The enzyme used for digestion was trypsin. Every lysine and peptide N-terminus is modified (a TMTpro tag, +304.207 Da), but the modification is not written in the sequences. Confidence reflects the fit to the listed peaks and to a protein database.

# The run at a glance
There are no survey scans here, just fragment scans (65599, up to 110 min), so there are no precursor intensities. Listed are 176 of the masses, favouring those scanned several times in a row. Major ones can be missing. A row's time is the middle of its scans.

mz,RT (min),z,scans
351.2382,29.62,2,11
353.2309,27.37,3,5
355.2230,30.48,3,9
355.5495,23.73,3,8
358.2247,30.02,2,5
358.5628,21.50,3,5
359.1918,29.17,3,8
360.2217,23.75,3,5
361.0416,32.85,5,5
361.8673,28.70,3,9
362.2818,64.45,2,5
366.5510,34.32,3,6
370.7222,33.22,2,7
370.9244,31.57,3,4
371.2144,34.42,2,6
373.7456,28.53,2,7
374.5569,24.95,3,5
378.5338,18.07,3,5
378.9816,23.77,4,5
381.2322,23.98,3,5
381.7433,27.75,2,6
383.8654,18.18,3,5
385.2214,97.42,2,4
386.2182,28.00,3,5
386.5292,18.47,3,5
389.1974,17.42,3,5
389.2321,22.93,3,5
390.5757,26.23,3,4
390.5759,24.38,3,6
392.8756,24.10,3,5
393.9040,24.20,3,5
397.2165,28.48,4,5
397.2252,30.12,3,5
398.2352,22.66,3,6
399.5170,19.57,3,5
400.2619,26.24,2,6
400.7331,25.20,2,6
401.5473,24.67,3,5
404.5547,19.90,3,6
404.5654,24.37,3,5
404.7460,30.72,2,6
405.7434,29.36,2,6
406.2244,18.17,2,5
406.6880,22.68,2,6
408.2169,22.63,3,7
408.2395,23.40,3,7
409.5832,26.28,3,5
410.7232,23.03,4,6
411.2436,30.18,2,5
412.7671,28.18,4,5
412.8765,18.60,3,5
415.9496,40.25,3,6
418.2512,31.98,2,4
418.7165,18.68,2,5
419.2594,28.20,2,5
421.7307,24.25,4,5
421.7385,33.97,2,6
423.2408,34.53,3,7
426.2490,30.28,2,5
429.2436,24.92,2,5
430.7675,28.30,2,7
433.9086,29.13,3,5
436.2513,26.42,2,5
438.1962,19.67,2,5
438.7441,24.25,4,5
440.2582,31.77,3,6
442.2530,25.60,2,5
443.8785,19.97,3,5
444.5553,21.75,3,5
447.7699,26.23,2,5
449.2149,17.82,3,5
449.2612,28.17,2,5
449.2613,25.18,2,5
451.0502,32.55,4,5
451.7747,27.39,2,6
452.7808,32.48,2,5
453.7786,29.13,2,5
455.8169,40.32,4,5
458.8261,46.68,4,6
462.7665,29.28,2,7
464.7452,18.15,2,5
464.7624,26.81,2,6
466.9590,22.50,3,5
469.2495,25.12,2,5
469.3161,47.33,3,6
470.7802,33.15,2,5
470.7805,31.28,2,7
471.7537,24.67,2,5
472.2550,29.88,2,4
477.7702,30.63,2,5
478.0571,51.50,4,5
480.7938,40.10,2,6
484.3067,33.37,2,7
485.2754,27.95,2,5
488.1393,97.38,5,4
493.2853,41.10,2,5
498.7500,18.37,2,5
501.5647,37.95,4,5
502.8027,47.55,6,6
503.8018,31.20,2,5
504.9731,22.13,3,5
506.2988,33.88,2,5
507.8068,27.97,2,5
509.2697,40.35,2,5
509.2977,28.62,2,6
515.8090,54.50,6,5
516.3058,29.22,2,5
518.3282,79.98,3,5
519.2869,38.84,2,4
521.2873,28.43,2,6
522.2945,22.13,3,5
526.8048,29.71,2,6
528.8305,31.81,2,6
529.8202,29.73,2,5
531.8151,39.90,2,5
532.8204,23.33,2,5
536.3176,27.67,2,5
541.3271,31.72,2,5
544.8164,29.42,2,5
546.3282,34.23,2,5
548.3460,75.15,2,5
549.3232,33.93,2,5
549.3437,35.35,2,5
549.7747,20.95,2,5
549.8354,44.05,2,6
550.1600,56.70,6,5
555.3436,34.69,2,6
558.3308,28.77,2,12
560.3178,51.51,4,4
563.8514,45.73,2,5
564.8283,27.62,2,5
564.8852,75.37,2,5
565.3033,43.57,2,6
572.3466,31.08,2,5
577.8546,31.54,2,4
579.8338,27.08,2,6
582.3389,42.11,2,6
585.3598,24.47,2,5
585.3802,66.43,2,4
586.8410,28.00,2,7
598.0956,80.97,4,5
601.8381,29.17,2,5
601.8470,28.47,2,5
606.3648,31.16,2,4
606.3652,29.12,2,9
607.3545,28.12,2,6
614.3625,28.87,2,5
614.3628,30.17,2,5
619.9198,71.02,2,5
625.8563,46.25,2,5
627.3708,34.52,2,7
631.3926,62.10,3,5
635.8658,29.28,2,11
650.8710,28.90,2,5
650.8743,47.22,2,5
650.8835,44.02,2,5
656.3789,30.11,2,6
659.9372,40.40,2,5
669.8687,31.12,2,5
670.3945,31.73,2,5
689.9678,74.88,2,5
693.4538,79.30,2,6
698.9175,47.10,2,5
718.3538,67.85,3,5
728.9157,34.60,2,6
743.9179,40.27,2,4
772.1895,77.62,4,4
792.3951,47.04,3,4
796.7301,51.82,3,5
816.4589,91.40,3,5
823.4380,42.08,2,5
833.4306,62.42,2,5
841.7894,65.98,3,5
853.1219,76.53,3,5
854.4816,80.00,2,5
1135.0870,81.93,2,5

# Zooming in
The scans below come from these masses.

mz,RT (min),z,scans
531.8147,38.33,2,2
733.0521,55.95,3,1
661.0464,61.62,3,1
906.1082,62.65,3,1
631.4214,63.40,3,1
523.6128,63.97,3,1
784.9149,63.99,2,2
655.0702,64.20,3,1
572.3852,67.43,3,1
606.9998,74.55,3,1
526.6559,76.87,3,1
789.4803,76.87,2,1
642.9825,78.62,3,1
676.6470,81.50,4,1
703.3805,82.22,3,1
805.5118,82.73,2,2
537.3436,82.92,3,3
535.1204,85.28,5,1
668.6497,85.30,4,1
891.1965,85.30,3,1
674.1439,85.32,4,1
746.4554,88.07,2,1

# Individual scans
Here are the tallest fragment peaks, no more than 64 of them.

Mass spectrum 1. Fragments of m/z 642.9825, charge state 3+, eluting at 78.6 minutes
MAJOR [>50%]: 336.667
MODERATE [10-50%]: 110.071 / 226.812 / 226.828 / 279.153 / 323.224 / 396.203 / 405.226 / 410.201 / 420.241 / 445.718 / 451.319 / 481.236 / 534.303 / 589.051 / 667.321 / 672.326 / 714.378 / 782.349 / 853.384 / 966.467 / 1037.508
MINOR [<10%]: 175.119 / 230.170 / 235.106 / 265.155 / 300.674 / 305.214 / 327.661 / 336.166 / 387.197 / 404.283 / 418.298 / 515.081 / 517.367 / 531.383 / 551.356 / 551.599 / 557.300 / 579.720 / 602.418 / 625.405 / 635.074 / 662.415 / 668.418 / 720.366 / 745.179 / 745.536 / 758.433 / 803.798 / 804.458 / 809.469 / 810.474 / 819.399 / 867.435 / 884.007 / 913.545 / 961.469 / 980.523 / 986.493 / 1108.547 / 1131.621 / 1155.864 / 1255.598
Sequence: DHDFAAIADFDMVR
ID confidence: secure, 99%
Not ruled out: none
Fragment matches:
- 336.67: b3 2+
- 445.72: b5 2+
- 410.20: b4 2+
- 853.38: y7
- 667.32: y5
- 279.15: b2 2+
- 110.07: imm H
- 405.23: y3
- 420.24: b1
- 672.33: b3
- 1037.51: y9
- 966.47: y8
- 481.24: b6 2+
- 782.35: y6
- 175.12: y1
- 1108.55: y10
- 305.21: intact tag
- 327.66: b3-H2O 2+
- 557.30: b2
- 961.47: b6
- 1255.60: y11
- 819.40: b4

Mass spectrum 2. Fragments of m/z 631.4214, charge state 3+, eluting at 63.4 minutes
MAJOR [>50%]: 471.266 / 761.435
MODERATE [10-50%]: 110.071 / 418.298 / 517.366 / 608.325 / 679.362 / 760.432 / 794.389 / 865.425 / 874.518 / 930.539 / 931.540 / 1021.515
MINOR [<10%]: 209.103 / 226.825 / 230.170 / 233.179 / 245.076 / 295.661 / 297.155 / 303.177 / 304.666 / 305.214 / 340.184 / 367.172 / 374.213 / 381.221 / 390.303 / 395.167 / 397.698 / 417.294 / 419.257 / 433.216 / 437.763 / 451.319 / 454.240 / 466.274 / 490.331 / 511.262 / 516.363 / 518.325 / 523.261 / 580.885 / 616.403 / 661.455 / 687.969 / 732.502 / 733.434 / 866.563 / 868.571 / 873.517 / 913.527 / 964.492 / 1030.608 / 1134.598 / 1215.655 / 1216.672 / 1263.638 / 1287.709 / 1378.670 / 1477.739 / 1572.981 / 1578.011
Sequence: NVPLKAPLK
ID confidence: probable, 90%
Not ruled out: none
Fragment matches:
- 661.46: y3
- 518.33: b2
- 419.26: b1
- 451.32: y1
- 687.97: y7 2+
- 305.21: intact tag
- 616.40: b6 2+
- 490.33: a2
- 580.89: b5 2+

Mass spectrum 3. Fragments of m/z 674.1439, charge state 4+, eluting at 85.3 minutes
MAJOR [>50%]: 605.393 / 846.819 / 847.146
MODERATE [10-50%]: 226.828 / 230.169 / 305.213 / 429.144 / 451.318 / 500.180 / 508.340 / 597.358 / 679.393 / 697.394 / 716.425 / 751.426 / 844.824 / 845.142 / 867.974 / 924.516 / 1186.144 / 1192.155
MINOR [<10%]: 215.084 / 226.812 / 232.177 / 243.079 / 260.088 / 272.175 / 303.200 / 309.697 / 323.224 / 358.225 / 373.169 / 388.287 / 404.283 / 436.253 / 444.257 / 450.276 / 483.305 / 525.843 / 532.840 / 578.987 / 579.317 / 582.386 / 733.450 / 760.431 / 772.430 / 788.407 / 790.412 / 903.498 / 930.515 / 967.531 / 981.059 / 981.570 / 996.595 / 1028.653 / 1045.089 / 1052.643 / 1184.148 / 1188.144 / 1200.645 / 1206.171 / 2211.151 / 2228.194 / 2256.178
Sequence: unidentified

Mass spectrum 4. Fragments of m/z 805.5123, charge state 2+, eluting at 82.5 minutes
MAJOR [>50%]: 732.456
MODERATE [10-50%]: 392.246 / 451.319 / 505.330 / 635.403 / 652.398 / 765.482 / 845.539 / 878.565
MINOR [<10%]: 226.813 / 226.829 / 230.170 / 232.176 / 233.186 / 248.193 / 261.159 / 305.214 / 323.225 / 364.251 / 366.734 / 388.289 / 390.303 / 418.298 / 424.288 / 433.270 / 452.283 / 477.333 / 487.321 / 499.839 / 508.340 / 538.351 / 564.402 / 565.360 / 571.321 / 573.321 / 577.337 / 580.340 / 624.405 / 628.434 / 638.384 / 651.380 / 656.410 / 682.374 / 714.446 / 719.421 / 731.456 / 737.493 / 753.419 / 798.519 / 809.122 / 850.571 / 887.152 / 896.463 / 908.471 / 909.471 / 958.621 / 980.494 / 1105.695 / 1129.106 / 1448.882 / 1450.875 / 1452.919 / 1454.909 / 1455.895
Sequence: SIFILPPSK
ID confidence: secure, 99%
Not ruled out: none
Fragment matches:
- 732.46: y4
- 765.48: b4
- 652.40: b3
- 878.57: b5
- 635.40: y3
- 505.33: b2
- 451.32: y1
- 845.54: y5
- 392.25: b1
- 305.21: intact tag
- 624.41: a3
- 538.35: y2
- 477.33: a2
- 850.57: a5
- 714.45: y4-H2O
- 487.32: b2-H2O
- 1105.70: y7
- 364.25: a1
- 261.16: int. IF
- 366.73: y4 2+
- 958.62: y6

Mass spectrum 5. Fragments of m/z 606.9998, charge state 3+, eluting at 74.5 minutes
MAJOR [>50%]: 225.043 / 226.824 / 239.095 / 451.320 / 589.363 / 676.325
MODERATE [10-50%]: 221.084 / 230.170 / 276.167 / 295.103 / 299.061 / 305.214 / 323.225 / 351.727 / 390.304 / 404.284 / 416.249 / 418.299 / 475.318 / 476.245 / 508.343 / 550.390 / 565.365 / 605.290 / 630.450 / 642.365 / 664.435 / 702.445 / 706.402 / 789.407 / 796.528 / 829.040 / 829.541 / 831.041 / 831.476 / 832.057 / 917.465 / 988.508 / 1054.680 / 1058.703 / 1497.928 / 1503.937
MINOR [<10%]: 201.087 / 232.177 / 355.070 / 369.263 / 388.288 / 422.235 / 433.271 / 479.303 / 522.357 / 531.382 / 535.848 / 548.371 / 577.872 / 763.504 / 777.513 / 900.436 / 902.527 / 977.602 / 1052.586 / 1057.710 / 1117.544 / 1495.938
Sequence: VANLEAQLAEAQ(deam)TR
ID confidence: secure, 98%
Not ruled out: none
Fragment matches:
- 589.36: b3
- 676.33: y6
- 702.45: b4
- 789.41: y7
- 305.21: intact tag
- 404.28: b1
- 988.51: y9
- 475.32: b2
- 476.25: y4
- 917.47: y8
- 605.29: y5
- 276.17: y2
- 902.53: b6
- 1117.54: y10
- 900.44: y8-NH3

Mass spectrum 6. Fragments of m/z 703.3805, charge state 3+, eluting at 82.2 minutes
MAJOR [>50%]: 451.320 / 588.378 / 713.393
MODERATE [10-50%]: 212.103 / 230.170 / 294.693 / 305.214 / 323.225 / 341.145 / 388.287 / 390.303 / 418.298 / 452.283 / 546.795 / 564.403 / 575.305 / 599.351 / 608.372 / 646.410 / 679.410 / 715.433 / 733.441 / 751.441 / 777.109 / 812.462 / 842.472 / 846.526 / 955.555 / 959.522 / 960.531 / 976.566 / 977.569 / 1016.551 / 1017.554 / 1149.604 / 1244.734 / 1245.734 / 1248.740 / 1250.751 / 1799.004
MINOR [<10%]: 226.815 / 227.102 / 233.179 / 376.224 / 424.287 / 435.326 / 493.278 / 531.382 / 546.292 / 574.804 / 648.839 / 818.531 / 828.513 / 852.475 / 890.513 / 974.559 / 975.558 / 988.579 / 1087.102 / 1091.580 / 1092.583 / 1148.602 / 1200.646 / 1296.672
Sequence: FFNVFGPNEYHK with an M+1 precursor
ID confidence: secure, 99%
Not ruled out: none
Fragment matches:
- 451.32: y1
- 713.39: b3
- 588.38: y2
- 812.46: b4
- 305.21: intact tag
- 452.28: b1
- 960.53: b5 iso1
- 1017.55: b6 iso1
- 959.52: b5
- 294.69: y2 2+
- 599.35: b2
- 1016.55: b6
- 751.44: y3
- 1149.60: y7 iso1
- 341.15: int. PNE
- 575.31: y7 2+ iso1
- 546.80: y6 2+ iso1
- 1148.60: y7
- 546.29: y6 2+
- 1092.58: y6 iso1
- 424.29: a1
- 574.80: y7 2+
- 376.22: y3 2+
- 1091.58: y6

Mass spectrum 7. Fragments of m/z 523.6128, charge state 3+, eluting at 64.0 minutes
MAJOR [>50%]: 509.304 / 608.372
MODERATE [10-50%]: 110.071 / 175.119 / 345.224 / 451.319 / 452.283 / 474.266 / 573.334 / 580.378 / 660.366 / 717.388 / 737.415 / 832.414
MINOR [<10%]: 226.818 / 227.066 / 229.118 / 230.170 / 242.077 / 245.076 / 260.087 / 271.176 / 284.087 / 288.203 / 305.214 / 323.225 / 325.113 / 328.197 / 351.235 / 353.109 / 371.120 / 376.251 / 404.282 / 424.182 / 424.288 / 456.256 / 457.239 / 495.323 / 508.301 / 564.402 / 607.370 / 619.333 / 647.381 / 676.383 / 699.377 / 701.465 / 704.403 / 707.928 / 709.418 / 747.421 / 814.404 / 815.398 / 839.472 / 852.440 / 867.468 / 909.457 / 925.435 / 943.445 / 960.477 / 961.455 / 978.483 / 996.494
Sequence: FGVEDGSVEGLR
ID confidence: secure, 99%
Not ruled out: none
Fragment matches:
- 509.30: b2
- 608.37: b3
- 474.27: y4
- 717.39: y7
- 345.22: y3
- 832.41: y8
- 573.33: y5
- 580.38: a3
- 452.28: b1
- 660.37: y6
- 737.42: b4
- 175.12: y1
- 943.45: y9-H2O
- 978.48: b7-H2O
- 961.46: y9
- 227.07: int. ED-H2O
- 305.21: intact tag
- 814.40: y8-H2O
- 456.26: y4-H2O
- 328.20: y3-NH3
- 699.38: y7-H2O
- 424.29: a1
- 852.44: b5
- 245.08: int. ED
- 909.46: b6
- 457.24: y4-NH3
- 996.49: b7
- 229.12: int. VE
- 242.08: int. DGS-H2O
- 709.42: a4
- 260.09: int. DGS
- 271.18: y2-NH3
- 288.20: y2

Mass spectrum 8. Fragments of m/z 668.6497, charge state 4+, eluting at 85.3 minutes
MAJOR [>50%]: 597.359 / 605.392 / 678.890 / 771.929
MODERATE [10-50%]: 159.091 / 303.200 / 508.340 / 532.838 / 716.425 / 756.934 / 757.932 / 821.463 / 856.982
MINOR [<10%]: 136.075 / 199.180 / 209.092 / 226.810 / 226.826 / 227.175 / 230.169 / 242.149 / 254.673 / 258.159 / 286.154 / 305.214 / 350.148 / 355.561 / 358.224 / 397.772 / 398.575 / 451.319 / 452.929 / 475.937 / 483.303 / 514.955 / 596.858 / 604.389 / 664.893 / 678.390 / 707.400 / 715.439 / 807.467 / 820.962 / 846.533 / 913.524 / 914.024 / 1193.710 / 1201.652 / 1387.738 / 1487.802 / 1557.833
Sequence: GKGNVEYWVALIQPGK
ID confidence: secure, 99%
Not ruled out: none
Fragment matches:
- 678.89: b7 2+
- 605.39: y3
- 597.36: b6 2+
- 771.93: b8 2+
- 856.98: b10 2+
- 821.46: b9 2+
- 508.34: y2
- 159.09: imm W
- 303.20: y3 2+
- 716.43: y4-NH3
- 532.84: b5 2+
- 451.32: y1
- 483.30: b4 2+
- 136.08: imm Y
- 715.44: y4-H2O
- 914.02: b11 2+ iso1
- 913.52: b11 2+
- 350.15: int. YW
- 242.15: int. IQ
- 846.53: y5
- 199.18: int. LI-CO
- 305.21: intact tag
- 254.67: y2 2+
- 397.77: b2 2+
- 286.15: int. WV
- 258.16: int. WV-CO
- 1193.71: b6
- 227.18: int. LI

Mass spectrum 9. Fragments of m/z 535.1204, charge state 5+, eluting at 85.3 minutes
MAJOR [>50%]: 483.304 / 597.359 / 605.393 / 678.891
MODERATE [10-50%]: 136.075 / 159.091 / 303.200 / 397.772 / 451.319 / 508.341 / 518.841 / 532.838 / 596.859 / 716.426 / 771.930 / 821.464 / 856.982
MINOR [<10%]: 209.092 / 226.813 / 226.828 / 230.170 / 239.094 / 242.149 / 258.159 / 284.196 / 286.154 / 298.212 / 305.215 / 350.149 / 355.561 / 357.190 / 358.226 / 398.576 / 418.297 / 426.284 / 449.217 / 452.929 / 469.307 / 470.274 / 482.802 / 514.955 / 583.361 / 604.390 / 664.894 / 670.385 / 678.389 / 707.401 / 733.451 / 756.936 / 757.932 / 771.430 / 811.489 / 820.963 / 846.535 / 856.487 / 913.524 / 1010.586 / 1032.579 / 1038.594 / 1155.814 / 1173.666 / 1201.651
The same neutral mass as scan 8, in a different charge state and at about the same time. The peaks in common include that scan's b9 2+, b10 2+, b11 2+, y1, y2, y3, y3 2+ and y5.
Sequence: GKGNVEYWVALIQPGK
ID confidence: secure, 99%
Not ruled out: none
Fragment matches:
- 597.36: b6 2+
- 605.39: y3
- 678.89: b7 2+
- 483.30: b4 2+
- 532.84: b5 2+
- 303.20: y3 2+
- 771.93: b8 2+
- 508.34: y2
- 159.09: imm W
- 136.08: imm Y
- 856.98: b10 2+
- 451.32: y1
- 821.46: b9 2+
- 716.43: y4-NH3
- 397.77: b2 2+
- 426.28: b3 2+
- 350.15: int. YW
- 357.19: int. WVA
- 284.20: int. VAL
- 242.15: int. IQ
- 286.15: int. WV
- 470.27: int. WVAL
- 258.16: int. WV-CO
- 733.45: y4
- 305.22: intact tag
- 298.21: int. ALI
- 846.54: y5
- 449.22: int. YWV
- 913.52: b11 2+

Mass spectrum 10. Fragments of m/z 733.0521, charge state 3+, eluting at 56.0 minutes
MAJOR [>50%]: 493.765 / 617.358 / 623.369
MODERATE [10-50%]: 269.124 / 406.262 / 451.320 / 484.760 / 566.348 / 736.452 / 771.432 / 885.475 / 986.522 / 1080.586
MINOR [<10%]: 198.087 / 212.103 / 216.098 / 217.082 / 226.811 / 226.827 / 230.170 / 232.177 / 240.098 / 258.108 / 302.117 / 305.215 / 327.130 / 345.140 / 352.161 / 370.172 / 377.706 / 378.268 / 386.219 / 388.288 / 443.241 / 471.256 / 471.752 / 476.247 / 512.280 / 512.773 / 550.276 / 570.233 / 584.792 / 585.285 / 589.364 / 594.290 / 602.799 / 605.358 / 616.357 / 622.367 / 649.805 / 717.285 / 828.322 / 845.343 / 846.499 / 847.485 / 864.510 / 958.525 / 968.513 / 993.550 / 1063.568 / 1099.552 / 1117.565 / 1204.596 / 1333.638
Sequence: TPNPGNTMSEQLGDK
ID confidence: secure, 99%
Not ruled out: none
Fragment matches:
- 617.36: b3
- 623.37: y3
- 406.26: b1
- 451.32: y1
- 736.45: y4
- 566.35: y2
- 771.43: b5
- 885.48: b6
- 269.12: int. NPG
- 1080.59: y7
- 986.52: b7
- 589.36: a3
- 864.51: y5
- 370.17: int. PGNT
- 345.14: int. SEQ
- 847.49: y5-NH3
- 1117.57: b8
- 217.08: int. SE
- 968.51: b7-H2O
- 1333.64: b10
- 216.10: int. NT
- 993.55: y6
- 305.22: intact tag
- 258.11: int. EQ
- 605.36: y3-H2O
- 327.13: int. SEQ-H2O
- 212.10: int. PN
- 1204.60: b9
- 958.53: a7
- 846.50: y5-H2O
- 240.10: int. EQ-H2O
- 1099.55: b8-H2O
- 378.27: a1
- 1063.57: y7-NH3
- 198.09: int. NT-H2O

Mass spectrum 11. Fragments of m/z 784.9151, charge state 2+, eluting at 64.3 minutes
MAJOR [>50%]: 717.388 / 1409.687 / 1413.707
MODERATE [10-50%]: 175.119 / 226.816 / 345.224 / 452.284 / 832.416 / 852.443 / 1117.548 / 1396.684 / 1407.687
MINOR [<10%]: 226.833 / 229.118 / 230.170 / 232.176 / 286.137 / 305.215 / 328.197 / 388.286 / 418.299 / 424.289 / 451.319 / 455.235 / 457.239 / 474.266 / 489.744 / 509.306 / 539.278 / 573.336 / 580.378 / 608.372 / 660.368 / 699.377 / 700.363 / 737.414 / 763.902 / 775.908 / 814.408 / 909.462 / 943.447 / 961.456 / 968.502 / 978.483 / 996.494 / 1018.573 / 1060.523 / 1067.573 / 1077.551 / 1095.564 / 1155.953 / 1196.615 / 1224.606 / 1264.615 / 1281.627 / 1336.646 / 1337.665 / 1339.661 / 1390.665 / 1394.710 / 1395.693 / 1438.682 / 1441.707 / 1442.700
The same neutral mass as scan 7, at another charge and at about the same time. The peaks in common include that scan's y1, y3, y4, y5, y6, y7, y8 and y9.
Sequence: FGVEDGSVEGLR
ID confidence: secure, 99%
Not ruled out: none
Fragment matches:
- 717.39: y7
- 345.22: y3
- 1117.55: y11
- 852.44: b5
- 452.28: b1
- 175.12: y1
- 832.42: y8
- 775.91: prec-H2O 2+
- 608.37: b3
- 996.49: b7
- 961.46: y9
- 1224.61: b9
- 424.29: a1
- 509.31: b2
- 737.41: b4
- 305.22: intact tag
- 580.38: a3
- 1095.56: b8
- 978.48: b7-H2O
- 328.20: y3-NH3
- 1281.63: b10
- 457.24: y4-NH3
- 474.27: y4
- 1394.71: b11
- 573.34: y5
- 699.38: y7-H2O
- 909.46: b6
- 1060.52: y10
- 968.50: a7
- 814.41: y8-H2O
- 700.36: y7-NH3
- 943.45: y9-H2O
- 229.12: int. VE
- 1067.57: a8
- 1077.55: b8-H2O
- 1196.62: a9
- 660.37: y6

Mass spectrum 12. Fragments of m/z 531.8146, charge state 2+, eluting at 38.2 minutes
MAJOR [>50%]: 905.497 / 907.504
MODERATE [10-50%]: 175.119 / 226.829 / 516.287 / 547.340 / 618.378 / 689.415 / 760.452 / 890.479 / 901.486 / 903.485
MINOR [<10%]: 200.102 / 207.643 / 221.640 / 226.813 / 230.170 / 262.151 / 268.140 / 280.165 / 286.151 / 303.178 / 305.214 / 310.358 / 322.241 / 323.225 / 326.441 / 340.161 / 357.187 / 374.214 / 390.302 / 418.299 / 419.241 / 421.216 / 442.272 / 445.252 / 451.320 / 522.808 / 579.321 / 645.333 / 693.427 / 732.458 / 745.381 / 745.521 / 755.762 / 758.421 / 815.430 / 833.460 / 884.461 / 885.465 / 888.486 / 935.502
Sequence: LEAAAQR
ID confidence: probable, 95%
Not ruled out: none
Fragment matches:
- 689.42: b4
- 516.29: y5
- 175.12: y1
- 760.45: b5
- 618.38: b3
- 547.34: b2
- 645.33: y6
- 418.30: b1
- 305.21: intact tag
- 286.15: y2-NH3
- 374.21: y3
- 357.19: y3-NH3
- 390.30: a1
- 522.81: prec-H2O 2+
- 303.18: y2
- 445.25: y4
- 732.46: a5

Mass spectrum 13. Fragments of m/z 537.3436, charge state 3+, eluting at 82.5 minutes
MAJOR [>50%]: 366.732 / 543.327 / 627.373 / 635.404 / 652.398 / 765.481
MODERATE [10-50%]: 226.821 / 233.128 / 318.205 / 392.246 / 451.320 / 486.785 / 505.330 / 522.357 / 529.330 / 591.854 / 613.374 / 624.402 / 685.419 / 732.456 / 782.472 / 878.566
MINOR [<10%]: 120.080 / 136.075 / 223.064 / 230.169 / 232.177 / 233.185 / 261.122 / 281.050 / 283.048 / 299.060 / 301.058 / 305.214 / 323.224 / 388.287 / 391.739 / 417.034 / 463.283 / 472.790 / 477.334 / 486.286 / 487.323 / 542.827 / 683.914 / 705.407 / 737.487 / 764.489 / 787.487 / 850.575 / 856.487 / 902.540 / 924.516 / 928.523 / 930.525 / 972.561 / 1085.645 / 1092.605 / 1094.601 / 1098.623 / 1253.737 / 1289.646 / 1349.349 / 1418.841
The same neutral mass as scan 4, at another charge and at about the same time. Recurring here: that scan's b2, b3, b4, b5, y1, y3, y4 and y4 2+.
Sequence: SIFILPPSK
ID confidence: secure, 99%
Not ruled out: none
Fragment matches:
- 652.40: b3
- 366.73: y4 2+
- 635.40: y3
- 765.48: b4
- 318.21: y3 2+
- 732.46: y4
- 451.32: y1
- 505.33: b2
- 392.25: b1
- 624.40: a3
- 878.57: b5
- 737.49: a4
- 120.08: imm F
- 305.21: intact tag
- 477.33: a2
- 487.32: b2-H2O
- 850.58: a5

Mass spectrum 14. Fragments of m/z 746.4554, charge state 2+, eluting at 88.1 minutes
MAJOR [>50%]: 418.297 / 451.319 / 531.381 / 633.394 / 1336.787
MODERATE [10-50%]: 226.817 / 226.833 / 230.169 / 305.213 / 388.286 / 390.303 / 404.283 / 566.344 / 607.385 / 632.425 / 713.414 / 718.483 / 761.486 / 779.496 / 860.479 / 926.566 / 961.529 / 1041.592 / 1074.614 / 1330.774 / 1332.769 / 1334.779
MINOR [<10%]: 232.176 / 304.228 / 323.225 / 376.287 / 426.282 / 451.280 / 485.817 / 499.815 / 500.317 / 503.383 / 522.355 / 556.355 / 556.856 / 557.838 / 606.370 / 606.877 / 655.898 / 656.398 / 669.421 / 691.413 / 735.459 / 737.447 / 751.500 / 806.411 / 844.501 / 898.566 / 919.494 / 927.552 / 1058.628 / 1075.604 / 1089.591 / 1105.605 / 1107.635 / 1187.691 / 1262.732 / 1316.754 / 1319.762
Sequence: LITFFDK
ID confidence: secure, 99%
Not ruled out: none
Fragment matches:
- 418.30: b1
- 451.32: y1
- 531.38: b2
- 961.53: y5
- 390.30: a1
- 305.21: intact tag
- 1041.59: b6
- 713.41: y3
- 1074.61: y6
- 632.43: b3
- 860.48: y4
- 779.50: b4
- 566.34: y2
- 926.57: b5
- 761.49: b4-H2O
- 503.38: a2
- 737.45: prec-H2O 2+
- 898.57: a5
- 751.50: a4

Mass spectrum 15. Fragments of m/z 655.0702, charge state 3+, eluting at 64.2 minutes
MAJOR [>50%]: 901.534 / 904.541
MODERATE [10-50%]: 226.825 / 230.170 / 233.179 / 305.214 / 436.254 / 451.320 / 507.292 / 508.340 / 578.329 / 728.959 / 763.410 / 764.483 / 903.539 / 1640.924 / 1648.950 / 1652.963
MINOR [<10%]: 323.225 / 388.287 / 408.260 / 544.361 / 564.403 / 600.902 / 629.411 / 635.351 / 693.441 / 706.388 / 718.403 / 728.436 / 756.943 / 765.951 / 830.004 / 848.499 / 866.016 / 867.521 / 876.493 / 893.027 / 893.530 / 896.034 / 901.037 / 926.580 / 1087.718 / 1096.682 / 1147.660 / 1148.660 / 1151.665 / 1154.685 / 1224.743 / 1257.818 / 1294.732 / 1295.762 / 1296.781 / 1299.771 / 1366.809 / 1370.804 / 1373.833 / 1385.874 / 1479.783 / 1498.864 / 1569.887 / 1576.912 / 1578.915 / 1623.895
Sequence: MAAGAGIKFGK
ID confidence: secure, 99%
Not ruled out: none
Fragment matches:
- 436.25: b1
- 451.32: y1
- 508.34: y2
- 507.29: b2
- 305.21: intact tag
- 763.41: b6
- 578.33: b3
- 728.96: y9 2+
- 764.48: y10 2+
- 693.44: y8 2+
- 629.41: y6 2+
- 706.39: b5
- 876.49: b7
- 728.44: b9 2+
- 635.35: b4
- 544.36: y4 2+
- 756.94: b10 2+
- 1087.72: y4
- 408.26: a1
- 1385.87: y8
- 1257.82: y6
- 600.90: y5 2+
- 848.50: a7

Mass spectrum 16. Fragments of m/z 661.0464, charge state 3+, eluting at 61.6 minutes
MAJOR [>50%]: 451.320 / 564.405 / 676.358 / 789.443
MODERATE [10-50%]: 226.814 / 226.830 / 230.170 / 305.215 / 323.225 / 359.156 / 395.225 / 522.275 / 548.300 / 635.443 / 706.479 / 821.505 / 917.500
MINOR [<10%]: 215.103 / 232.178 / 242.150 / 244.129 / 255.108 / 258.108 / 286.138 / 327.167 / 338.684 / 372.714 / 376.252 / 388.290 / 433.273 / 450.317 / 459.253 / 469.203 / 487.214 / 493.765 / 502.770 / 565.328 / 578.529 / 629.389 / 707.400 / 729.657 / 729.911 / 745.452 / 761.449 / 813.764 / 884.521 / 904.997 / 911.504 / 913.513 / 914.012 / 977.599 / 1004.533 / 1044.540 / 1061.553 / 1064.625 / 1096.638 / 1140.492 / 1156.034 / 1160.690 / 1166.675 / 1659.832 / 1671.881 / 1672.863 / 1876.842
Sequence: AGDQIQSGVDAAIK
ID confidence: secure, 99%
Not ruled out: none
Fragment matches:
- 451.32: y1
- 676.36: b4
- 789.44: b5
- 564.41: y2
- 635.44: y3
- 548.30: b3
- 917.50: b6
- 821.51: y5
- 706.48: y4
- 305.22: intact tag
- 359.16: int. SGVD
- 1061.55: b8
- 761.45: a5
- 376.25: b1
- 433.27: b2
- 1004.53: b7
- 977.60: y7
- 1064.63: y8
- 242.15: int. QI
- 244.13: int. SGV
- 258.11: int. DAA
- 215.10: int. VD
- 286.14: int. VDA

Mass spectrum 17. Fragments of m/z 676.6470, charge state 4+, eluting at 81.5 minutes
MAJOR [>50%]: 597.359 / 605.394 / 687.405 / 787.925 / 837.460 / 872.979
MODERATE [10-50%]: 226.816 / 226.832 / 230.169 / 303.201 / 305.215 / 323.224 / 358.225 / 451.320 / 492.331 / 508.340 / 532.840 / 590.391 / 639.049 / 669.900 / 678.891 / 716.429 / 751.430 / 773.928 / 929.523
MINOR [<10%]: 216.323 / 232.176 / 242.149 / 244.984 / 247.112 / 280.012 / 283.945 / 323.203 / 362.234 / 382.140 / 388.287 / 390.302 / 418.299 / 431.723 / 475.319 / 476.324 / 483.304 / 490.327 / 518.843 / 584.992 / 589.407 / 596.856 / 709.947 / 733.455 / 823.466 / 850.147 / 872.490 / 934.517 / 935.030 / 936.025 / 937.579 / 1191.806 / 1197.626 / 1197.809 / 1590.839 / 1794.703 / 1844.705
Relative to scan 8, the neutral mass is about 31.99 Da heavier. Shared peaks include scan 8's b4 2+, b5 2+, b6 2+, b7 2+, y1, y2, y3 and y3 2+. Moved by the same mass, divided by the ion's charge: scan 8's b8 2+ to 787.93, b9 2+ to 837.46, b10 2+ to 872.98, b11 2+ to 929.52.
Sequence: GKGNVEYW(diox)VALIQPGK
ID confidence: probable, 90%
Not ruled out: none
Fragment matches:
- 605.39: y3
- 787.93: b8 2+
- 872.98: b10 2+
- 597.36: b6 2+
- 837.46: b9 2+
- 451.32: y1
- 678.89: b7 2+
- 532.84: b5 2+
- 508.34: y2
- 303.20: y3 2+
- 305.22: intact tag
- 716.43: y4-NH3
- 929.52: b11 2+
- 483.30: b4 2+
- 490.33: y2-H2O
- 733.46: y4
- 362.23: b1
- 382.14: int. YW(diox)
- 242.15: int. IQ

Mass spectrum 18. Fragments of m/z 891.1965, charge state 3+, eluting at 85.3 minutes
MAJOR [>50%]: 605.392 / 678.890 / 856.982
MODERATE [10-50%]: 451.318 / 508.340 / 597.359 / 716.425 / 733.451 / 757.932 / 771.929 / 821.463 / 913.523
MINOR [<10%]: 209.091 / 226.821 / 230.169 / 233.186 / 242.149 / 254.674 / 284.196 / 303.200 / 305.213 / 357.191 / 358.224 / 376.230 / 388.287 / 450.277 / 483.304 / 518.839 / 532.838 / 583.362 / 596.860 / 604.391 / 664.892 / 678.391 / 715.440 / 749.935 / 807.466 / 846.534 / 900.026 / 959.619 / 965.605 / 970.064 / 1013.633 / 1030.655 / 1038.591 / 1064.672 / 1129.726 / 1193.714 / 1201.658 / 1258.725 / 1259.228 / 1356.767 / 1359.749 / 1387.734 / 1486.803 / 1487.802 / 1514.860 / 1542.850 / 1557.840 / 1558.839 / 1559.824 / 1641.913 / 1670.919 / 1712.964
Same neutral mass as scan 8, at another charge and at about the same time. Recurring here: that scan's b10 2+, b11 2+, y1, y2, y2 2+, y3, y3 2+ and y5.
Sequence: GKGNVEYWVALIQPGK
ID confidence: secure, 99%
Not ruled out: none
Fragment matches:
- 605.39: y3
- 856.98: b10 2+
- 678.89: b7 2+
- 821.46: b9 2+
- 771.93: b8 2+
- 597.36: b6 2+
- 716.43: y4-NH3
- 508.34: y2
- 913.52: b11 2+
- 733.45: y4
- 451.32: y1
- 715.44: y4-H2O
- 846.53: y5
- 532.84: b5 2+
- 1030.66: y7
- 1193.71: b6
- 959.62: y6
- 303.20: y3 2+
- 1356.77: b7
- 483.30: b4 2+
- 305.21: intact tag
- 1542.85: b8
- 1064.67: b5
- 1641.91: b9
- 1712.96: b10
- 1129.73: y8
- 357.19: int. WVA
- 965.61: b4
- 970.06: b12 2+
- 1514.86: a8
- 254.67: y2 2+
- 242.15: int. IQ
- 1013.63: y7-NH3
- 284.20: int. VAL

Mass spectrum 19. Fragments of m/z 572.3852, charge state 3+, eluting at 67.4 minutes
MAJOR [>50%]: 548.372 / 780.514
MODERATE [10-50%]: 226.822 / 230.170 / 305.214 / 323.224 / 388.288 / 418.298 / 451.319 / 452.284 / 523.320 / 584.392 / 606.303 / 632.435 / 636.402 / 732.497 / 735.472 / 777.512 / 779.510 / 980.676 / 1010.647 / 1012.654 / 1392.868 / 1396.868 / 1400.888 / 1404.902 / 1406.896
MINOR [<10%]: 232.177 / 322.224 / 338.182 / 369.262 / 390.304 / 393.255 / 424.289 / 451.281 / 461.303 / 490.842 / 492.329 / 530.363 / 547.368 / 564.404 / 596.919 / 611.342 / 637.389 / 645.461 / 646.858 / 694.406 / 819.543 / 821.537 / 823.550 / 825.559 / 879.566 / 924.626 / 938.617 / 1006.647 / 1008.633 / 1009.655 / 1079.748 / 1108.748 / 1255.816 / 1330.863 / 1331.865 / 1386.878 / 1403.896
Sequence: FALVKPK
ID confidence: secure, 99%
Not ruled out: none
Fragment matches:
- 548.37: y2
- 451.32: y1
- 636.40: b3
- 735.47: b4
- 305.21: intact tag
- 584.39: b5 2+
- 523.32: b2
- 452.28: b1
- 632.44: y6 2+
- 980.68: y3
- 424.29: a1
- 596.92: y5 2+
- 530.36: y2-H2O
- 490.84: y3 2+
- 1079.75: y4
- 645.46: int. LVK

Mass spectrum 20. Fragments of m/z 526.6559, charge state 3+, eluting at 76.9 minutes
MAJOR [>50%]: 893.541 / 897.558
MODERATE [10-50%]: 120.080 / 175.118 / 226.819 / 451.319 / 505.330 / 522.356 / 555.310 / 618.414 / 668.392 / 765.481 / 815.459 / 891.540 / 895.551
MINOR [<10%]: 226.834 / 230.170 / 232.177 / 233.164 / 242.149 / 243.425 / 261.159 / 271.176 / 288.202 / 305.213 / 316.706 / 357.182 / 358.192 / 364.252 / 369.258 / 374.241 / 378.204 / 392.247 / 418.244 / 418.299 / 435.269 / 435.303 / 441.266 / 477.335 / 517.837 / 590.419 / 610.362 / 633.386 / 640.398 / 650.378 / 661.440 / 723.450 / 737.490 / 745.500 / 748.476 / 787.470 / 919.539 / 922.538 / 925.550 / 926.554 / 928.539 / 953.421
Sequence: SYLFLQAK
ID confidence: secure, 99%
Not ruled out: none
Fragment matches:
- 893.54: y5-NH3
- 668.39: b3
- 120.08: imm F
- 451.32: y1
- 505.33: y2-NH3
- 815.46: b4
- 555.31: b2
- 522.36: y2
- 392.25: b1
- 633.39: y3-NH3
- 305.21: intact tag
- 374.24: int. LFL
- 787.47: a4
- 640.40: a3
- 650.38: b3-H2O
- 928.54: b5
- 364.25: a1

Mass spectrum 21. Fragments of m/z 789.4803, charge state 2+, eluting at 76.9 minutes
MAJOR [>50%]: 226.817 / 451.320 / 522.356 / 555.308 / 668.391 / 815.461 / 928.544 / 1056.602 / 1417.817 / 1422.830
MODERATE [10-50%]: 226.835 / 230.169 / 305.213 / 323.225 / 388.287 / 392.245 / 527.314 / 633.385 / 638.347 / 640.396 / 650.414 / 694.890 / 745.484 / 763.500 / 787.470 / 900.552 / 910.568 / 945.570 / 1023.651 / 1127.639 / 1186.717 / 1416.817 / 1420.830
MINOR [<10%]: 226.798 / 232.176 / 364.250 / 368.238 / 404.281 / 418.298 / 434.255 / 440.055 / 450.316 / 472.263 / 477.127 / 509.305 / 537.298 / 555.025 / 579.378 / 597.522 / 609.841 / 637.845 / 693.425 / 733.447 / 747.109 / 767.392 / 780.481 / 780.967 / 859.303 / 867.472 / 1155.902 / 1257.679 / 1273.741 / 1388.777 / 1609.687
Same neutral mass as scan 20, in a different charge state and at about the same time. The peaks in common include that scan's b1, b2, b3, b4, b5, y1 and y2.
Sequence: SYLFLQAK
ID confidence: secure, 99%
Not ruled out: none
Fragment matches:
- 815.46: b4
- 668.39: b3
- 451.32: y1
- 928.54: b5
- 555.31: b2
- 522.36: y2
- 1056.60: b6
- 392.25: b1
- 650.41: y3
- 763.50: y4
- 305.21: intact tag
- 910.57: y5
- 640.40: a3
- 1127.64: b7
- 1023.65: y6
- 787.47: a4
- 1186.72: y7
- 633.39: y3-NH3
- 527.31: a2
- 900.55: a5
- 745.48: y4-H2O
- 780.97: prec-NH3 2+
- 537.30: b2-H2O
- 780.48: prec-H2O 2+
- 364.25: a1

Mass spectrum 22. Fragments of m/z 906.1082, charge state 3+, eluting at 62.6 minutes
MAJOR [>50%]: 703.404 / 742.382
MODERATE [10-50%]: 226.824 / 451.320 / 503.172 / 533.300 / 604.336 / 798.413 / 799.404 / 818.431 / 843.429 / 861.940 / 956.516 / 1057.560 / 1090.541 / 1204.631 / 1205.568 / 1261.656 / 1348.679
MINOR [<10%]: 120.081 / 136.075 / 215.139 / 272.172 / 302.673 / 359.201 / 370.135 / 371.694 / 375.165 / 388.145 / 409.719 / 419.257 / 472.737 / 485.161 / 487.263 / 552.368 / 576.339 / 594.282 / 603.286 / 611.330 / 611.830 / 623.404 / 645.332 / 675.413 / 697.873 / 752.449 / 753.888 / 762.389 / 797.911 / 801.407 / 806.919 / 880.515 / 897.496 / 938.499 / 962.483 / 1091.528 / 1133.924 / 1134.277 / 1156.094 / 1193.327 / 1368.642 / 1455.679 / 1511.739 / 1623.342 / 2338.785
Sequence: NNAVDSGQDYSGFTLTPSAQSPR
ID confidence: secure, 99%
Not ruled out: none
Fragment matches:
- 742.38: y7
- 703.40: b4
- 843.43: y8
- 818.43: b5
- 604.34: b3
- 1057.56: y10
- 1205.57: b9
- 956.52: y9
- 1261.66: y12
- 1348.68: y13
- 1090.54: b8
- 533.30: b2
- 1204.63: y11
- 962.48: b7
- 136.08: imm Y
- 645.33: y6
- 1368.64: b10
- 388.15: int. DSGQ
- 801.41: b5-NH3
- 272.17: y2
- 359.20: y3
- 371.69: y7 2+
- 938.50: y9-H2O
- 576.34: a3
- 1511.74: y14
- 487.26: y4
- 675.41: a4
- 120.08: imm F
- 419.26: b1
- 215.14: int. TL

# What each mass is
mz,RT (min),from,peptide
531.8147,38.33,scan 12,LEAAAQR
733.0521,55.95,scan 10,TPNPGNTMSEQLGDK
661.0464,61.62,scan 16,AGDQIQSGVDAAIK
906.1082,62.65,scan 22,NNAVDSGQDYSGFTLTPSAQSPR
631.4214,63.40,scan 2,NVPLKAPLK
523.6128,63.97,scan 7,FGVEDGSVEGLR
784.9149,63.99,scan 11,FGVEDGSVEGLR
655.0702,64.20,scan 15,MAAGAGIKFGK
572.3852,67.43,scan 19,FALVKPK
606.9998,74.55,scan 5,VANLEAQLAEAQ(deam)TR
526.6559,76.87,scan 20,SYLFLQAK
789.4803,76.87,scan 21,SYLFLQAK
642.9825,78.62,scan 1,DHDFAAIADFDMVR
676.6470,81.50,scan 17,GKGNVEYW(diox)VALIQPGK
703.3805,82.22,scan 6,FFNVFGPNEYHK with an M+1 precursor
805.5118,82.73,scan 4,SIFILPPSK
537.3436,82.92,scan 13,SIFILPPSK
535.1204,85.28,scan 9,GKGNVEYWVALIQPGK
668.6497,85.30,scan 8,GKGNVEYWVALIQPGK
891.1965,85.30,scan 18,GKGNVEYWVALIQPGK
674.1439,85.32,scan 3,unknown
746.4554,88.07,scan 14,LITFFDK